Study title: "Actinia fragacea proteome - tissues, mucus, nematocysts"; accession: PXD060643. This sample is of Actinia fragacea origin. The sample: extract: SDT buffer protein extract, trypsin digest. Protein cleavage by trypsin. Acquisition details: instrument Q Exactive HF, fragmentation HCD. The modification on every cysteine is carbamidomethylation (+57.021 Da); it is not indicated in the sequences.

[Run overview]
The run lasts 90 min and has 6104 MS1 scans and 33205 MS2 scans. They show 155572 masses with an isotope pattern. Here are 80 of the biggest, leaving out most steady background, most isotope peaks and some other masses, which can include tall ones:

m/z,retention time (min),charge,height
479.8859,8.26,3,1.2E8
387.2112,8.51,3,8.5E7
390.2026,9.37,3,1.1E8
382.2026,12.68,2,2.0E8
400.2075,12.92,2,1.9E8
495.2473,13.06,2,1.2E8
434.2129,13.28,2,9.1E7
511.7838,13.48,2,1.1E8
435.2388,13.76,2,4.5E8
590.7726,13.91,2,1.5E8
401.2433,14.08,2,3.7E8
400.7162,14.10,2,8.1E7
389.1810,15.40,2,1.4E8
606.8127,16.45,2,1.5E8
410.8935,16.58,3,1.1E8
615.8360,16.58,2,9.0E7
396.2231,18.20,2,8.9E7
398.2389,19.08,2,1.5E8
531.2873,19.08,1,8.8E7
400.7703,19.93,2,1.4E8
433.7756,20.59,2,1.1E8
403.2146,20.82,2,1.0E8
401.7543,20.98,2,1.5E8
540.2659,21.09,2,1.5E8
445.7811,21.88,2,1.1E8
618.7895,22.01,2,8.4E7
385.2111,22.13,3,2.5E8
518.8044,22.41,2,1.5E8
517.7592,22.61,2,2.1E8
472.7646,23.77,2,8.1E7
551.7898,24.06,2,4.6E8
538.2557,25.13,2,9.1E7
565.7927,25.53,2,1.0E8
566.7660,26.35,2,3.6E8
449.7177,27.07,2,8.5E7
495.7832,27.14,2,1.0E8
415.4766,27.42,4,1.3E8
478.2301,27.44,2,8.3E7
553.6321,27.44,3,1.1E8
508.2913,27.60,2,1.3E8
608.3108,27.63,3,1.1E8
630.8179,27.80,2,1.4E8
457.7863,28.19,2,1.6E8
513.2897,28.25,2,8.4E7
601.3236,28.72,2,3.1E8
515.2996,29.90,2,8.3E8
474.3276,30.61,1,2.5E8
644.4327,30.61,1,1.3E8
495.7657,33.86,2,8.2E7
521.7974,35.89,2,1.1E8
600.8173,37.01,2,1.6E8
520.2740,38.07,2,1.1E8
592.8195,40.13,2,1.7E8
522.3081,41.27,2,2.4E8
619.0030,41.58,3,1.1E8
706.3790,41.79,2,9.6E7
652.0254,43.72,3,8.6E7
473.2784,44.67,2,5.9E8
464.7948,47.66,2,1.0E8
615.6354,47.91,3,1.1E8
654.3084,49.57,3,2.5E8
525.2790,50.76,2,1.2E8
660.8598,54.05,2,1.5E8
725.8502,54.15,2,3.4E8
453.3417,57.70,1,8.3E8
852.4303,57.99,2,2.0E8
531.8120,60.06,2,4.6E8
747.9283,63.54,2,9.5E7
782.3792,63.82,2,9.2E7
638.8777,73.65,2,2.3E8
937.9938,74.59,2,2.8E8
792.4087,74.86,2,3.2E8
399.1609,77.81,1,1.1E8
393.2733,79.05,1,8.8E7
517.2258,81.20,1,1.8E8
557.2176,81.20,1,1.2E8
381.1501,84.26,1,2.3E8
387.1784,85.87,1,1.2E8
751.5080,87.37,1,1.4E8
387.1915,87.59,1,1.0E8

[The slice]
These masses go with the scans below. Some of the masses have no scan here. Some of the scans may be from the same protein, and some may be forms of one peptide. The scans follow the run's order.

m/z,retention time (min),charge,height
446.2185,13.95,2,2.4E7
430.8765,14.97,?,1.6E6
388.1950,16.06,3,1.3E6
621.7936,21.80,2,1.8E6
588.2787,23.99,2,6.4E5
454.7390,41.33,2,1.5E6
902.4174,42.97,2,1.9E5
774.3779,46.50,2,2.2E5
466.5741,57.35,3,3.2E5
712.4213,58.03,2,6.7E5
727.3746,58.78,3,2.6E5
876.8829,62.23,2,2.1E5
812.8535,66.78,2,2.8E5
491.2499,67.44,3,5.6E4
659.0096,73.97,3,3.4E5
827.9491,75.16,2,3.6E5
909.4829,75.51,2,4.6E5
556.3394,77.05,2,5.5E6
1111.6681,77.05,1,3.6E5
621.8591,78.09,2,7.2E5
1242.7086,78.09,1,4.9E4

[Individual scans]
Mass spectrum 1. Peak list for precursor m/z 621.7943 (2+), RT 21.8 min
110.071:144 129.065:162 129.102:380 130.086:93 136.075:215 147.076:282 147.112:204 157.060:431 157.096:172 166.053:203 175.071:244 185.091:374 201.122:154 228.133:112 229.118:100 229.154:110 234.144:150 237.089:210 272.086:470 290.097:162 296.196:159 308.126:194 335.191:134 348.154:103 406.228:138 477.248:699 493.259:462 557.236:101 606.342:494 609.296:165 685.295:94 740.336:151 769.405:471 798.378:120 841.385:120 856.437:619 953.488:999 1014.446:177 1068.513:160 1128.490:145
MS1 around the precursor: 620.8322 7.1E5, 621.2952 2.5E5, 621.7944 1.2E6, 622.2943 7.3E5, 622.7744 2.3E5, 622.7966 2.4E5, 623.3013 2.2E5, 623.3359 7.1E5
Annotated peaks: 147.112 is y1 +K; 234.144 is y2 +S; 335.191 is y3 +T; 406.228 is y4 +A; 493.259 is y5 +S; 606.342 is y6 +L; 769.405 is y7 +Y; 856.437 is y8 +S; 953.488 is y9 +P; 477.248 is y9^2; 1068.513 is y10 +D; 175.071 is b2 +SS; 290.097 is b3 +D; 129.102 is y1-H2O; 130.086 is y1-NH3; 157.060 is b2-H2O; 272.086 is b3-H2O; 147.076 is a2; 157.096 is int PS-CO; 185.091 is int PS; 201.122 is int LS; 348.154 is int PSY; 136.075 is imm Y
Best match: SSDPSYLSATSK
Estimated probability: 0.99
Protein: Alpha-N-acetylglucosaminidase (LOC116304740, A0A6P8IWN3, Actinia tenebrosa)

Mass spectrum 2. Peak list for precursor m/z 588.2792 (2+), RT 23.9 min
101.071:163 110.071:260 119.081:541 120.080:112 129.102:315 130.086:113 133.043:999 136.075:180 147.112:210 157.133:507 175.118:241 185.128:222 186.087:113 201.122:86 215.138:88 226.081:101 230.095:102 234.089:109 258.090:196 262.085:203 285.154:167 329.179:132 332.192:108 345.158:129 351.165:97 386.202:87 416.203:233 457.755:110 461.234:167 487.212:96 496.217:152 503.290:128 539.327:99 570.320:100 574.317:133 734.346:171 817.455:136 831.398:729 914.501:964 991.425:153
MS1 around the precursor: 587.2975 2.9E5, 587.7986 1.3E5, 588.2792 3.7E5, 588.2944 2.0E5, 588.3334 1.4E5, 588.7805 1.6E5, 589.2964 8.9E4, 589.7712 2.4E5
Annotated peaks: 147.112 is y1 +K; 332.192 is y3 +NA; 461.234 is y4 +E; 574.317 is y5 +I; 734.346 is y6 +C; 831.398 is y7 +P; 416.203 is y7^2; 991.425 is y8 +C; 496.217 is y8^2; 185.128 is b2 +AI; 345.158 is b3 +C; 129.102 is y1-H2O; 130.086 is y1-NH3; 201.122 is y2-NH3; 487.212 is y8-H2O^2; 157.133 is a2; 133.043 is imm C(cam)
Best match: AICPCIENAK
Estimated probability: 0.99
Protein: Armadillo repeat-containing protein 4-like (LOC116295602, A0A6P8HVG8, Actinia tenebrosa)

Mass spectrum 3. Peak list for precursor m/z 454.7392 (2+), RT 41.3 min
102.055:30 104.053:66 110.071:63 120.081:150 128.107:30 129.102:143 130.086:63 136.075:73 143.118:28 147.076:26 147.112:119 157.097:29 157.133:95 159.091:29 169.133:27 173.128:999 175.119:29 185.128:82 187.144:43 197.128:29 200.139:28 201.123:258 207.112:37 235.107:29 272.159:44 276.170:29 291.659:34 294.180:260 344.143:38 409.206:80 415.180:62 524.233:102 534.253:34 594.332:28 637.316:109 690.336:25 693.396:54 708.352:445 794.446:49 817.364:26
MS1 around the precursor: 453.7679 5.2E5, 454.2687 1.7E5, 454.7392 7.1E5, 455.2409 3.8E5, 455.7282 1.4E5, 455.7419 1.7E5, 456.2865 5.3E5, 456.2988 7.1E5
Annotated peaks: 147.112 is y1 +K; 294.180 is y2 +F; 409.206 is y3 +D; 524.233 is y4 +D; 637.316 is y5 +L; 708.352 is y6 +A; 201.123 is b2 +SL; 272.159 is b3 +A; 129.102 is y1-H2O; 130.086 is y1-NH3; 276.170 is y2-H2O; 690.336 is y6-H2O; 173.128 is a2; 157.133 is int LA-CO; 185.128 is int LA; 344.143 is int LDD; 415.180 is int ALDD; 120.081 is imm F
Best match: SLALDDFK
Estimated probability: 0.99
Protein: Chitinase-3-like protein 1 (LOC116288313, A0A6P8H3L0, Actinia tenebrosa)

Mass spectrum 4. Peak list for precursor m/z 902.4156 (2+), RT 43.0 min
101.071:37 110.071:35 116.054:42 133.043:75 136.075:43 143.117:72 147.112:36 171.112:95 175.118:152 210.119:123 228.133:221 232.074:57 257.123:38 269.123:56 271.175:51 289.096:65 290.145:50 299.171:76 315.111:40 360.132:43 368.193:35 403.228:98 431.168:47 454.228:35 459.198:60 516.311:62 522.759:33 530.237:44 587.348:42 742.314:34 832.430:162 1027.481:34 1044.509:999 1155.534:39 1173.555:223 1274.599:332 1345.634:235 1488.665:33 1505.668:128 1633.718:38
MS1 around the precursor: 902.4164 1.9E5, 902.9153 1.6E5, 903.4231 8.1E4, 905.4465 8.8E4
Annotated peaks: 175.118 is y1 +R; 290.145 is y2 +D; 403.228 is y3 +I; 516.311 is y4 +I; 587.348 is y5 +A; 832.430 is y7 +NM; 1044.509 is y9 +PD; 522.759 is y9^2; 1173.555 is y10 +E; 1274.599 is y11 +T; 1345.634 is y12 +A; 1505.668 is y13 +C; 1633.718 is y15 +GA; 171.112 is b2 +AV; 228.133 is b3 +G; 299.171 is b4 +A; 459.198 is b5 +C; 530.237 is b6 +A; 1027.481 is y9-NH3; 1155.534 is y10-H2O; 742.314 is b8-H2O; 143.117 is a2; 271.175 is a4; 232.074 is int AC; 289.096 is int GAC; 360.132 is int GACA; 133.043 is imm C(cam)
Best match: AVGACATEPDNMAIIDR
Estimated probability: 0.99
Protein: Armadillo repeat-containing protein 4-like (LOC116295602, A0A6P8HVG8, Actinia tenebrosa)

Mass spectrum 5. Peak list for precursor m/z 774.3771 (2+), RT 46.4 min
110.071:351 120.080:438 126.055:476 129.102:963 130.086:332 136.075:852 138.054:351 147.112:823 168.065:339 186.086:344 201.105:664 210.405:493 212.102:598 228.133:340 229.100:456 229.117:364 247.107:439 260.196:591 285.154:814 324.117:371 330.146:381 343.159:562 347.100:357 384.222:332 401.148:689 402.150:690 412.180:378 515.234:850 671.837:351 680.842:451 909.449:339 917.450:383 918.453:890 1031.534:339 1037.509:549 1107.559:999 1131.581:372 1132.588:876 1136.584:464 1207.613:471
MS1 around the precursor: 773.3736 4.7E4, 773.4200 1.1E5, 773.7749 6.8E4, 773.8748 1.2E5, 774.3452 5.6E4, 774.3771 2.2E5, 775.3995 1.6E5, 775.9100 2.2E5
Annotated peaks: 147.112 is y1 +K; 260.196 is y2 +L; 909.449 is y7; 1037.509 is y8 +Q; 1136.584 is y9 +V; 1207.613 is y10 +A; 212.102 is b2 +NP; 412.180 is b4 +EA; 129.102 is y1-H2O; 130.086 is y1-NH3; 324.117 is b3-NH3; 343.159 is int VQD; 136.075 is imm Y
Best match: NPEAVQDEYELLK
Estimated probability: 0.99
Protein: Armadillo repeat-containing protein 4-like (LOC116295602, A0A6P8HVG8, Actinia tenebrosa)

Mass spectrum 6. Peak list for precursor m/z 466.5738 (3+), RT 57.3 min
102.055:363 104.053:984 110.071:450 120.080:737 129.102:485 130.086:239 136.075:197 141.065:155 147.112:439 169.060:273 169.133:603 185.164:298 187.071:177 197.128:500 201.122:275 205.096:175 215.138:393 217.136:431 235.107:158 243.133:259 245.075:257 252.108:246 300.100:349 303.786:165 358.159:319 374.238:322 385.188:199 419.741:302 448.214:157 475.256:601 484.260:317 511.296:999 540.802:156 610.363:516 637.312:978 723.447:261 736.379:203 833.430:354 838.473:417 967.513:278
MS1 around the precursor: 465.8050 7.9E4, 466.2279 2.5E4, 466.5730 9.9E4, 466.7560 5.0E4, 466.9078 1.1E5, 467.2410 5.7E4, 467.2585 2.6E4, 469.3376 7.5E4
Annotated peaks: 147.112 is y1 +K; 374.238 is y3 +NL; 511.296 is y4 +H; 610.363 is y5 +V; 723.447 is y6 +L; 838.473 is y7 +D; 419.741 is y7^2; 967.513 is y8 +E; 484.260 is y8^2; 540.802 is y9^2 +I; 187.071 is b2 +EG; 129.102 is y1-H2O; 130.086 is y1-NH3; 475.256 is y8-H2O^2; 169.060 is b2-H2O; 300.100 is b3-H2O; 102.055 is a1; 215.138 is int IE-CO; 243.133 is int IE; 245.075 is int ED; 252.108 is int HN; 358.159 is int IED; 104.053 is imm M; 110.071 is imm H
Best match: EGMIEDLVHNLK
Estimated probability: 0.99
Protein: Armadillo repeat-containing protein 4-like (LOC116295602, A0A6P8HVG8, Actinia tenebrosa)

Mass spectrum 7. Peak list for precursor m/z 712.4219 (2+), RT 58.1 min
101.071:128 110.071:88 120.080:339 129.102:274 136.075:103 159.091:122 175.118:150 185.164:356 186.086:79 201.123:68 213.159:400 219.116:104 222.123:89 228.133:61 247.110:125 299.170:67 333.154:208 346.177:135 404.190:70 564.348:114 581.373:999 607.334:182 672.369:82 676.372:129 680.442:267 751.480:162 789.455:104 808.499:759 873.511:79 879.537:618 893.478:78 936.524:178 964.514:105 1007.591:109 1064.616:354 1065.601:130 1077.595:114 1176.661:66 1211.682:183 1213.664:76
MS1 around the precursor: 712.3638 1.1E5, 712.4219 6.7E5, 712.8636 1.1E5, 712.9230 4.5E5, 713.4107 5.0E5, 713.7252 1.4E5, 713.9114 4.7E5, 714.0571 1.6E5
Annotated peaks: 175.118 is y1 +R; 581.373 is y5; 680.442 is y6 +V; 751.480 is y7 +A; 808.499 is y8 +G; 879.537 is y9 +A; 1007.591 is y10 +Q; 1064.616 is y11 +G; 1211.682 is y12 +F; 213.159 is b2 +VL; 564.348 is y5-NH3; 185.164 is a2; 186.086 is int GQ; 228.133 is int GAV; 299.170 is int AGAV; 333.154 is int FGQ; 404.190 is int FGQA; 101.071 is imm Q; 120.080 is imm F
Best match: VLFGQAGAVPPLVR
Estimated probability: 0.99
Protein: Armadillo repeat-containing protein 4-like (LOC116295602, A0A6P8HVG8, Actinia tenebrosa)

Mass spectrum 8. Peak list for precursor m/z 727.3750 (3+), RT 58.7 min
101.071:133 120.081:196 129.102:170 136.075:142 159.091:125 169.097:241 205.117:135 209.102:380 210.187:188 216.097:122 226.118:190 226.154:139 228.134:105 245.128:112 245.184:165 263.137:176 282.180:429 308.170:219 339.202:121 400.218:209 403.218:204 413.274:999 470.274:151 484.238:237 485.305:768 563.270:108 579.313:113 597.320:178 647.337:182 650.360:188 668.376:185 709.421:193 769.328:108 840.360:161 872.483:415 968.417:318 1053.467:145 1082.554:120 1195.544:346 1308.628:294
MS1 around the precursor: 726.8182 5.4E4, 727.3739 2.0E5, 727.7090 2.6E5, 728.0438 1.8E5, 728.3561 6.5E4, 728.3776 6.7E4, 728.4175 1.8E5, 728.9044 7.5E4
Annotated peaks: 205.117 is y2 +VS; 403.218 is y4 +PT; 647.337 is y6 +PF; 872.483 is y8 +PK; 209.102 is b2 +AH; 308.170 is b3 +V; 840.360 is b8; 968.417 is b9 +Q; 1195.544 is b11 +LN; 1308.628 is b12 +I; 563.270 is b5-H2O; 470.274 is int PKPF; 668.376 is int PKPFPT; 101.071 is imm Q; 120.081 is imm F; 159.091 is imm W
Best match: AHVSWSGDQLNIPKPFPTVS
Estimated probability: 0.90
Protein: Alpha-N-acetylglucosaminidase (LOC116304740, A0A6P8IWN3, Actinia tenebrosa)

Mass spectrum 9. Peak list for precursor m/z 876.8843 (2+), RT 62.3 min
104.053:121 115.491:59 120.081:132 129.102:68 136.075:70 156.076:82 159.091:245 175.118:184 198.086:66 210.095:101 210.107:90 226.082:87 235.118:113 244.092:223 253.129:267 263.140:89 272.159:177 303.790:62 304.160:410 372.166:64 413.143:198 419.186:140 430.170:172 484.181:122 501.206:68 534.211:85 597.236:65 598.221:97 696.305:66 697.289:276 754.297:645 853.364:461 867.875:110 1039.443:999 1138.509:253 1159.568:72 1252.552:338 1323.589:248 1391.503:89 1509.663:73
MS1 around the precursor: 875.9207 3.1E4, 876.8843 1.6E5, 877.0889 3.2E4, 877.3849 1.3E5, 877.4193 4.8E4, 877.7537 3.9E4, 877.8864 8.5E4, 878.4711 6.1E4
Annotated peaks: 175.118 is y1 +R; 304.160 is y2 +E; 419.186 is y3 +D; 534.211 is y4 +D; 754.297 is y6 +GY; 853.364 is y7 +V; 1039.443 is y8 +W; 1138.509 is y9 +V; 1252.552 is y10 +N; 1323.589 is y11 +A; 1509.663 is y12 +W; 244.092 is b2 +QD; 430.170 is b3 +W; 501.206 is b4 +A; 226.082 is b2-H2O; 413.143 is b3-NH3; 484.181 is b4-NH3; 597.236 is b5-H2O; 598.221 is b5-NH3; 696.305 is b6-H2O; 697.289 is b6-NH3; 867.875 is precursor-H2O^2; 372.166 is int WAN; 136.075 is imm Y; 159.091 is imm W
Best match: QDWANVWVGYDDER
Estimated probability: 0.99
Protein: Chitinase-3-like protein 1 (LOC116288313, A0A6P8H3L0, Actinia tenebrosa)

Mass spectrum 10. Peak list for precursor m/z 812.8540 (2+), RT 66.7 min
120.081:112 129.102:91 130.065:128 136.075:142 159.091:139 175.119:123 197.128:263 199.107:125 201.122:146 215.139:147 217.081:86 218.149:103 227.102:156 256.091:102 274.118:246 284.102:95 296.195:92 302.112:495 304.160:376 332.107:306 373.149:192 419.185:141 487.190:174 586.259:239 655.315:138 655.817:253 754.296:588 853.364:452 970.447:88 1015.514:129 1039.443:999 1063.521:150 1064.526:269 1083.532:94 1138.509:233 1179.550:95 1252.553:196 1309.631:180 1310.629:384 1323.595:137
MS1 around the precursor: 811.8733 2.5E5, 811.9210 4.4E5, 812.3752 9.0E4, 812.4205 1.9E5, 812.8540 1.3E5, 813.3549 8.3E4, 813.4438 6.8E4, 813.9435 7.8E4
Against scan 9, the neutral mass is about 128.06 Da lighter. The peaks in common include scan 9's y2, y3, y6, y7, y8, y9, y10 and y11. Moved by the same mass: scan 9's b3 to 302.112 (b2 here), b4 to 373.149 (b3 here).
Annotated peaks: 175.119 is y1 +R; 304.160 is y2 +E; 419.185 is y3 +D; 754.296 is y6 +GYD; 853.364 is y7 +V; 1039.443 is y8 +W; 1138.509 is y9 +V; 1252.553 is y10 +N; 1323.595 is y11 +A; 302.112 is b2 +DW; 373.149 is b3 +A; 487.190 is b4 +N; 586.259 is b5 +V; 284.102 is b2-H2O; 274.118 is a2; 136.075 is imm Y; 159.091 is imm W
Best match: DWANVWVGYDDER
Estimated probability: 0.99
Protein: Chitinase-3-like protein 1 (LOC116288313, A0A6P8H3L0, Actinia tenebrosa)

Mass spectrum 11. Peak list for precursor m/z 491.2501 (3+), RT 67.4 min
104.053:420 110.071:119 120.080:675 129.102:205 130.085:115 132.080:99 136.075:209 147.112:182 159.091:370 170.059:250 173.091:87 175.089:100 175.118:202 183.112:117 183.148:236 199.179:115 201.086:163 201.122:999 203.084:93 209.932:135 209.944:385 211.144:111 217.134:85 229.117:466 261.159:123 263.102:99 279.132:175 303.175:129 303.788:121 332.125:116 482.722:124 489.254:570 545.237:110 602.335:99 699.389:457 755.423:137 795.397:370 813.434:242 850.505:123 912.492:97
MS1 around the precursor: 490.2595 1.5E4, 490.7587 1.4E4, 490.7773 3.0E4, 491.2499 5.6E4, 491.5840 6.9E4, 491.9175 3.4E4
Annotated peaks: 175.118 is y1 +R; 303.175 is y2 +Q; 489.254 is y3 +W; 602.335 is y4 +I; 699.389 is y5 +P; 813.434 is y6 +N; 912.492 is y7 +V; 229.117 is b2 +DL; 201.122 is a2; 173.091 is int AE-CO; 175.089 is int MA-CO; 183.148 is int PI-CO; 201.086 is int AE; 203.084 is int MA; 211.144 is int PI; 332.125 is int MAE; 104.053 is imm M; 159.091 is imm W
Best match: DLMAEVNPIWQR
Estimated probability: 0.99
Protein: Alpha-N-acetylglucosaminidase (LOC116304740, A0A6P8IWN3, Actinia tenebrosa)

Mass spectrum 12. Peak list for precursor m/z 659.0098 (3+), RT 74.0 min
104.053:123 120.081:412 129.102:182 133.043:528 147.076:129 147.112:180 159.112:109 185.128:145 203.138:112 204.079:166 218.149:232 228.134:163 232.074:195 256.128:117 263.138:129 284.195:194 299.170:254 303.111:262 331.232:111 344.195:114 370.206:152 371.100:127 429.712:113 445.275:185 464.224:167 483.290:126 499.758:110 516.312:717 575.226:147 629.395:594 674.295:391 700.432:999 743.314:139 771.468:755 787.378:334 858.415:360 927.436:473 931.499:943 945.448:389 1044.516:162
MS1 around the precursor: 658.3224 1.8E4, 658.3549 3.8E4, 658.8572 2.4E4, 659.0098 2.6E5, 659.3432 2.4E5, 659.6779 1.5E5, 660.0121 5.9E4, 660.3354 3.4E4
Annotated peaks: 147.112 is y1 +K; 218.149 is y2 +A; 331.232 is y3 +I; 445.275 is y4 +N; 516.312 is y5 +A; 629.395 is y6 +I; 700.432 is y7 +A; 771.468 is y8 +A; 931.499 is y9 +C; 575.226 is b5; 674.295 is b6 +V; 787.378 is b7 +L; 858.415 is b8 +A; 429.712 is b8^2; 945.448 is b9 +S; 1044.516 is b10 +V; 129.102 is y1-H2O; 927.436 is b9-H2O; 464.224 is b9-H2O^2; 185.128 is int LA; 204.079 is int CA-CO; 228.134 is int NI; 232.074 is int CA; 284.195 is int VLA; 299.170 is int IAN; 303.111 is int CAA; 370.206 is int AIAN; 133.043 is imm C(cam)
Best match: SDDKEVLASVCAAIANIAK
Estimated probability: 0.99
Protein: Armadillo repeat-containing protein 4-like (LOC116295602, A0A6P8HVG8, Actinia tenebrosa)

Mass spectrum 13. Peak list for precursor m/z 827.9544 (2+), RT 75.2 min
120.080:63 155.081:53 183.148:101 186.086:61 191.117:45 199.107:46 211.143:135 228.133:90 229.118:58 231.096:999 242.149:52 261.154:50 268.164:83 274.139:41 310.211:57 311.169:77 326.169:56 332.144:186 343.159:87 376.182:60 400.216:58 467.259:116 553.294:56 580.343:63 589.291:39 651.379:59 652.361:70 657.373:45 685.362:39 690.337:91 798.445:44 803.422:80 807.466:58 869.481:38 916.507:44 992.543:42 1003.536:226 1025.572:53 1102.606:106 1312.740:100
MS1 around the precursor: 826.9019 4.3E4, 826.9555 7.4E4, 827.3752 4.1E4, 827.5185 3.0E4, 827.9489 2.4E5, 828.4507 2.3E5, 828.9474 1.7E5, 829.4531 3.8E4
Annotated peaks: 261.154 is y2 +NK; 376.182 is y3 +D; 589.291 is y5 +NV; 690.337 is y6 +T; 803.422 is y7 +L; 916.507 is y8 +L; 1003.536 is y9 +S; 1102.606 is y10 +V; 1312.740 is y12 +PL; 228.133 is b3 +GGL; 343.159 is b4 +D; 553.294 is b6 +PL; 652.361 is b7 +V; 310.211 is int PLV; 326.169 is int LDP
Best match: GGLDPLVSLLTNVDNK
Estimated probability: 0.99
Protein: Armadillo repeat-containing protein 4-like (LOC116295602, A0A6P8HVG8, Actinia tenebrosa)

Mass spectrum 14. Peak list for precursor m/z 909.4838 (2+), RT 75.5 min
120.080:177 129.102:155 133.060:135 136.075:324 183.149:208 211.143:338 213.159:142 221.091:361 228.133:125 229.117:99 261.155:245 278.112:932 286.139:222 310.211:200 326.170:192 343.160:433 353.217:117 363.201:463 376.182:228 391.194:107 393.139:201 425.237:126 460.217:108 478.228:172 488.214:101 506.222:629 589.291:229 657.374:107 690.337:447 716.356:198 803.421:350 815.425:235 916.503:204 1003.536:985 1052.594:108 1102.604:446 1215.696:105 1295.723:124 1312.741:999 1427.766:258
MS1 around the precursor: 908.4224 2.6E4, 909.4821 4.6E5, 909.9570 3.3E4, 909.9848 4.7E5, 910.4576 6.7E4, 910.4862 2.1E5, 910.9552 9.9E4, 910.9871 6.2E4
Against scan 13, the neutral mass is about 163.06 Da heavier. Recurring here: that scan's y3, y5, y6, y7, y8, y9, y10 and y12. Moved by the same mass: scan 13's b3 to 391.194 (b4 here), b4 to 506.222 (b5 here), b6 to 716.356 (b7 here), b7 to 815.425 (b8 here).
Annotated peaks: 261.155 is y2 +NK; 376.182 is y3 +D; 589.291 is y5 +NV; 690.337 is y6 +T; 803.421 is y7 +L; 916.503 is y8 +L; 1003.536 is y9 +S; 1102.604 is y10 +V; 1215.696 is y11 +L; 1312.741 is y12 +P; 1427.766 is y13 +D; 221.091 is b2 +YG; 278.112 is b3 +G; 391.194 is b4 +L; 506.222 is b5 +D; 716.356 is b7 +PL; 815.425 is b8 +V; 129.102 is y1-H2O; 1295.723 is y12-NH3; 488.214 is b5-H2O; 363.201 is a4; 478.228 is a5; 183.149 is int PL-CO; 211.143 is int PL; 213.159 is int LV; 228.133 is int GGL; 229.117 is int LD; 286.139 is int GLD; 310.211 is int PLV; 326.170 is int LDP; 343.160 is int GGLD; 425.237 is int DPLV; 136.075 is imm Y
Best match: YGGLDPLVSLLTNVDNK
Estimated probability: 0.99
Protein: Armadillo repeat-containing protein 4-like (LOC116295602, A0A6P8HVG8, Actinia tenebrosa)

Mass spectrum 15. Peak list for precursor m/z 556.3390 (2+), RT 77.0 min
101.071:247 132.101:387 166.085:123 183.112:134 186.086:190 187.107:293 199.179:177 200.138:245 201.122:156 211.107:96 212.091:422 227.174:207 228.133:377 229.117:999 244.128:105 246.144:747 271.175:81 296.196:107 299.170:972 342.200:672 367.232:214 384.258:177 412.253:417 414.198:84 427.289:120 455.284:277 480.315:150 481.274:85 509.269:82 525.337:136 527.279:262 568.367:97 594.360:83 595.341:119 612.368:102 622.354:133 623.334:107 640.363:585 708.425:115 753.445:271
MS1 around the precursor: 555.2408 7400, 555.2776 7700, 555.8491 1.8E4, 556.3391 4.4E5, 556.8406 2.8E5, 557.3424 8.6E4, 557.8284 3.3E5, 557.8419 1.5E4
Annotated peaks: 132.101 is y1 +L; 246.144 is y2 +N; 299.170 is b3 +IGQ; 412.253 is b4 +I; 525.337 is b5 +L; 640.363 is b6 +D; 753.445 is b7 +L; 228.133 is y2-H2O; 229.117 is y2-NH3; 342.200 is y3-NH3; 455.284 is y4-NH3; 622.354 is b6-H2O; 623.334 is b6-NH3; 271.175 is a3; 384.258 is a4; 612.368 is a6; 186.086 is int GQ; 199.179 is int IL-CO; 227.174 is int IL; 101.071 is imm Q
Best match: IGQILDLINL
Estimated probability: 0.99
Protein: Chitinase-3-like protein 1 (LOC116288313, A0A6P8H3L0, Actinia tenebrosa)

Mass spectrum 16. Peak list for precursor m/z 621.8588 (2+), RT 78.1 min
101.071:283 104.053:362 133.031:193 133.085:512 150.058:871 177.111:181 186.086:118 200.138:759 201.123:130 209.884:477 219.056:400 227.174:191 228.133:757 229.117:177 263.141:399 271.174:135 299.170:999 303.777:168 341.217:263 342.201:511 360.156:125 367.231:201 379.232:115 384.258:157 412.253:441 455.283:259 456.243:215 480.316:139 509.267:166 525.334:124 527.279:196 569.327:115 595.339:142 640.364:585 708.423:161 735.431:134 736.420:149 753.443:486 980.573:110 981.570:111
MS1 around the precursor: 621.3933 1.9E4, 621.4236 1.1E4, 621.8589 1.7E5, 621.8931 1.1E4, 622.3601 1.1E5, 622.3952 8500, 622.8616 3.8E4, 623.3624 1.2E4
Relative to scan 15, the neutral mass is about 131.04 Da heavier. Shared peaks include scan 15's b3, b4, b5, b6 and b7. Moved by the same mass: scan 15's y1 to 263.141 (y2 here).
Annotated peaks: 150.058 is y1 +M; 263.141 is y2 +L; 299.170 is b3 +IGQ; 412.253 is b4 +I; 525.334 is b5 +L; 640.364 is b6 +D; 753.443 is b7 +L; 980.573 is b9 +IN; 360.156 is y3-NH3; 735.431 is b7-H2O; 736.420 is b7-NH3; 271.174 is a3; 384.258 is a4; 186.086 is int GQ; 200.138 is int IN-CO; 201.123 is int LD-CO; 227.174 is int IL; 228.133 is int IN; 229.117 is int LD; 341.217 is int LIN; 342.201 is int ILD; 455.283 is int ILDL; 456.243 is int DLIN; 101.071 is imm Q; 104.053 is imm M; 981.570 is b9+i
Best match: IGQILDLINLM
Estimated probability: 0.99
Protein: Chitinase-3-like protein 1 (LOC116288313, A0A6P8H3L0, Actinia tenebrosa)

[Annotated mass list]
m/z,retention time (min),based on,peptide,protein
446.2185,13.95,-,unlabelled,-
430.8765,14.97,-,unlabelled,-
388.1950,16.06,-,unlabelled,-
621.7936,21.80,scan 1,SSDPSYLSATSK,Alpha-N-acetylglucosaminidase (A0A6P8IWN3)
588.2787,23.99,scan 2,AICPCIENAK,Armadillo repeat-containing protein 4-like (A0A6P8HVG8)
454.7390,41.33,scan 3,SLALDDFK,Chitinase-3-like protein 1 (A0A6P8H3L0)
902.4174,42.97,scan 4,AVGACATEPDNMAIIDR,Armadillo repeat-containing protein 4-like (A0A6P8HVG8)
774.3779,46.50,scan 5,NPEAVQDEYELLK,Armadillo repeat-containing protein 4-like (A0A6P8HVG8)
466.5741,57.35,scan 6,EGMIEDLVHNLK,Armadillo repeat-containing protein 4-like (A0A6P8HVG8)
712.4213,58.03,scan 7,VLFGQAGAVPPLVR,Armadillo repeat-containing protein 4-like (A0A6P8HVG8)
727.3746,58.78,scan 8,AHVSWSGDQLNIPKPFPTVS,Alpha-N-acetylglucosaminidase (A0A6P8IWN3)
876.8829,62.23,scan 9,QDWANVWVGYDDER,Chitinase-3-like protein 1 (A0A6P8H3L0)
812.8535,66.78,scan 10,DWANVWVGYDDER,Chitinase-3-like protein 1 (A0A6P8H3L0)
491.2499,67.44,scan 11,DLMAEVNPIWQR,Alpha-N-acetylglucosaminidase (A0A6P8IWN3)
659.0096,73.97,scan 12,SDDKEVLASVCAAIANIAK,Armadillo repeat-containing protein 4-like (A0A6P8HVG8)
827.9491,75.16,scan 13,GGLDPLVSLLTNVDNK,Armadillo repeat-containing protein 4-like (A0A6P8HVG8)
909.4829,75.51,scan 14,YGGLDPLVSLLTNVDNK,Armadillo repeat-containing protein 4-like (A0A6P8HVG8)
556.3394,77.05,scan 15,IGQILDLINL,Chitinase-3-like protein 1 (A0A6P8H3L0)
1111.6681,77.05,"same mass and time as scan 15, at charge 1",IGQILDLINL,Chitinase-3-like protein 1 (A0A6P8H3L0)
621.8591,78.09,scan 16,IGQILDLINLM,Chitinase-3-like protein 1 (A0A6P8H3L0)
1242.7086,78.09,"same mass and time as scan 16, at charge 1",IGQILDLINLM,Chitinase-3-like protein 1 (A0A6P8H3L0)

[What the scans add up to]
- Scans 1, 8 and 11: 3 peptides of Alpha-N-acetylglucosaminidase (LOC116304740, A0A6P8IWN3, Actinia tenebrosa). These scans cover residues 121-140, 344-355 and 404-415 of its 763 residues.
- Scans 2, 4, 5, 6, 7, 12, 13 and 14: 8 peptides of Armadillo repeat-containing protein 4-like (LOC116295602, A0A6P8HVG8, Actinia tenebrosa). These scans cover residues 215-227, 699-710, 740-756, 847-863, 888-897, 919-937 and 984-997 of its 1071 residues.
- Scans 3, 9, 10, 15 and 16: 5 peptides of Chitinase-3-like protein 1 (LOC116288313, A0A6P8H3L0, Actinia tenebrosa). These scans cover residues 201-211, 328-341 and 363-370 of its 471 residues.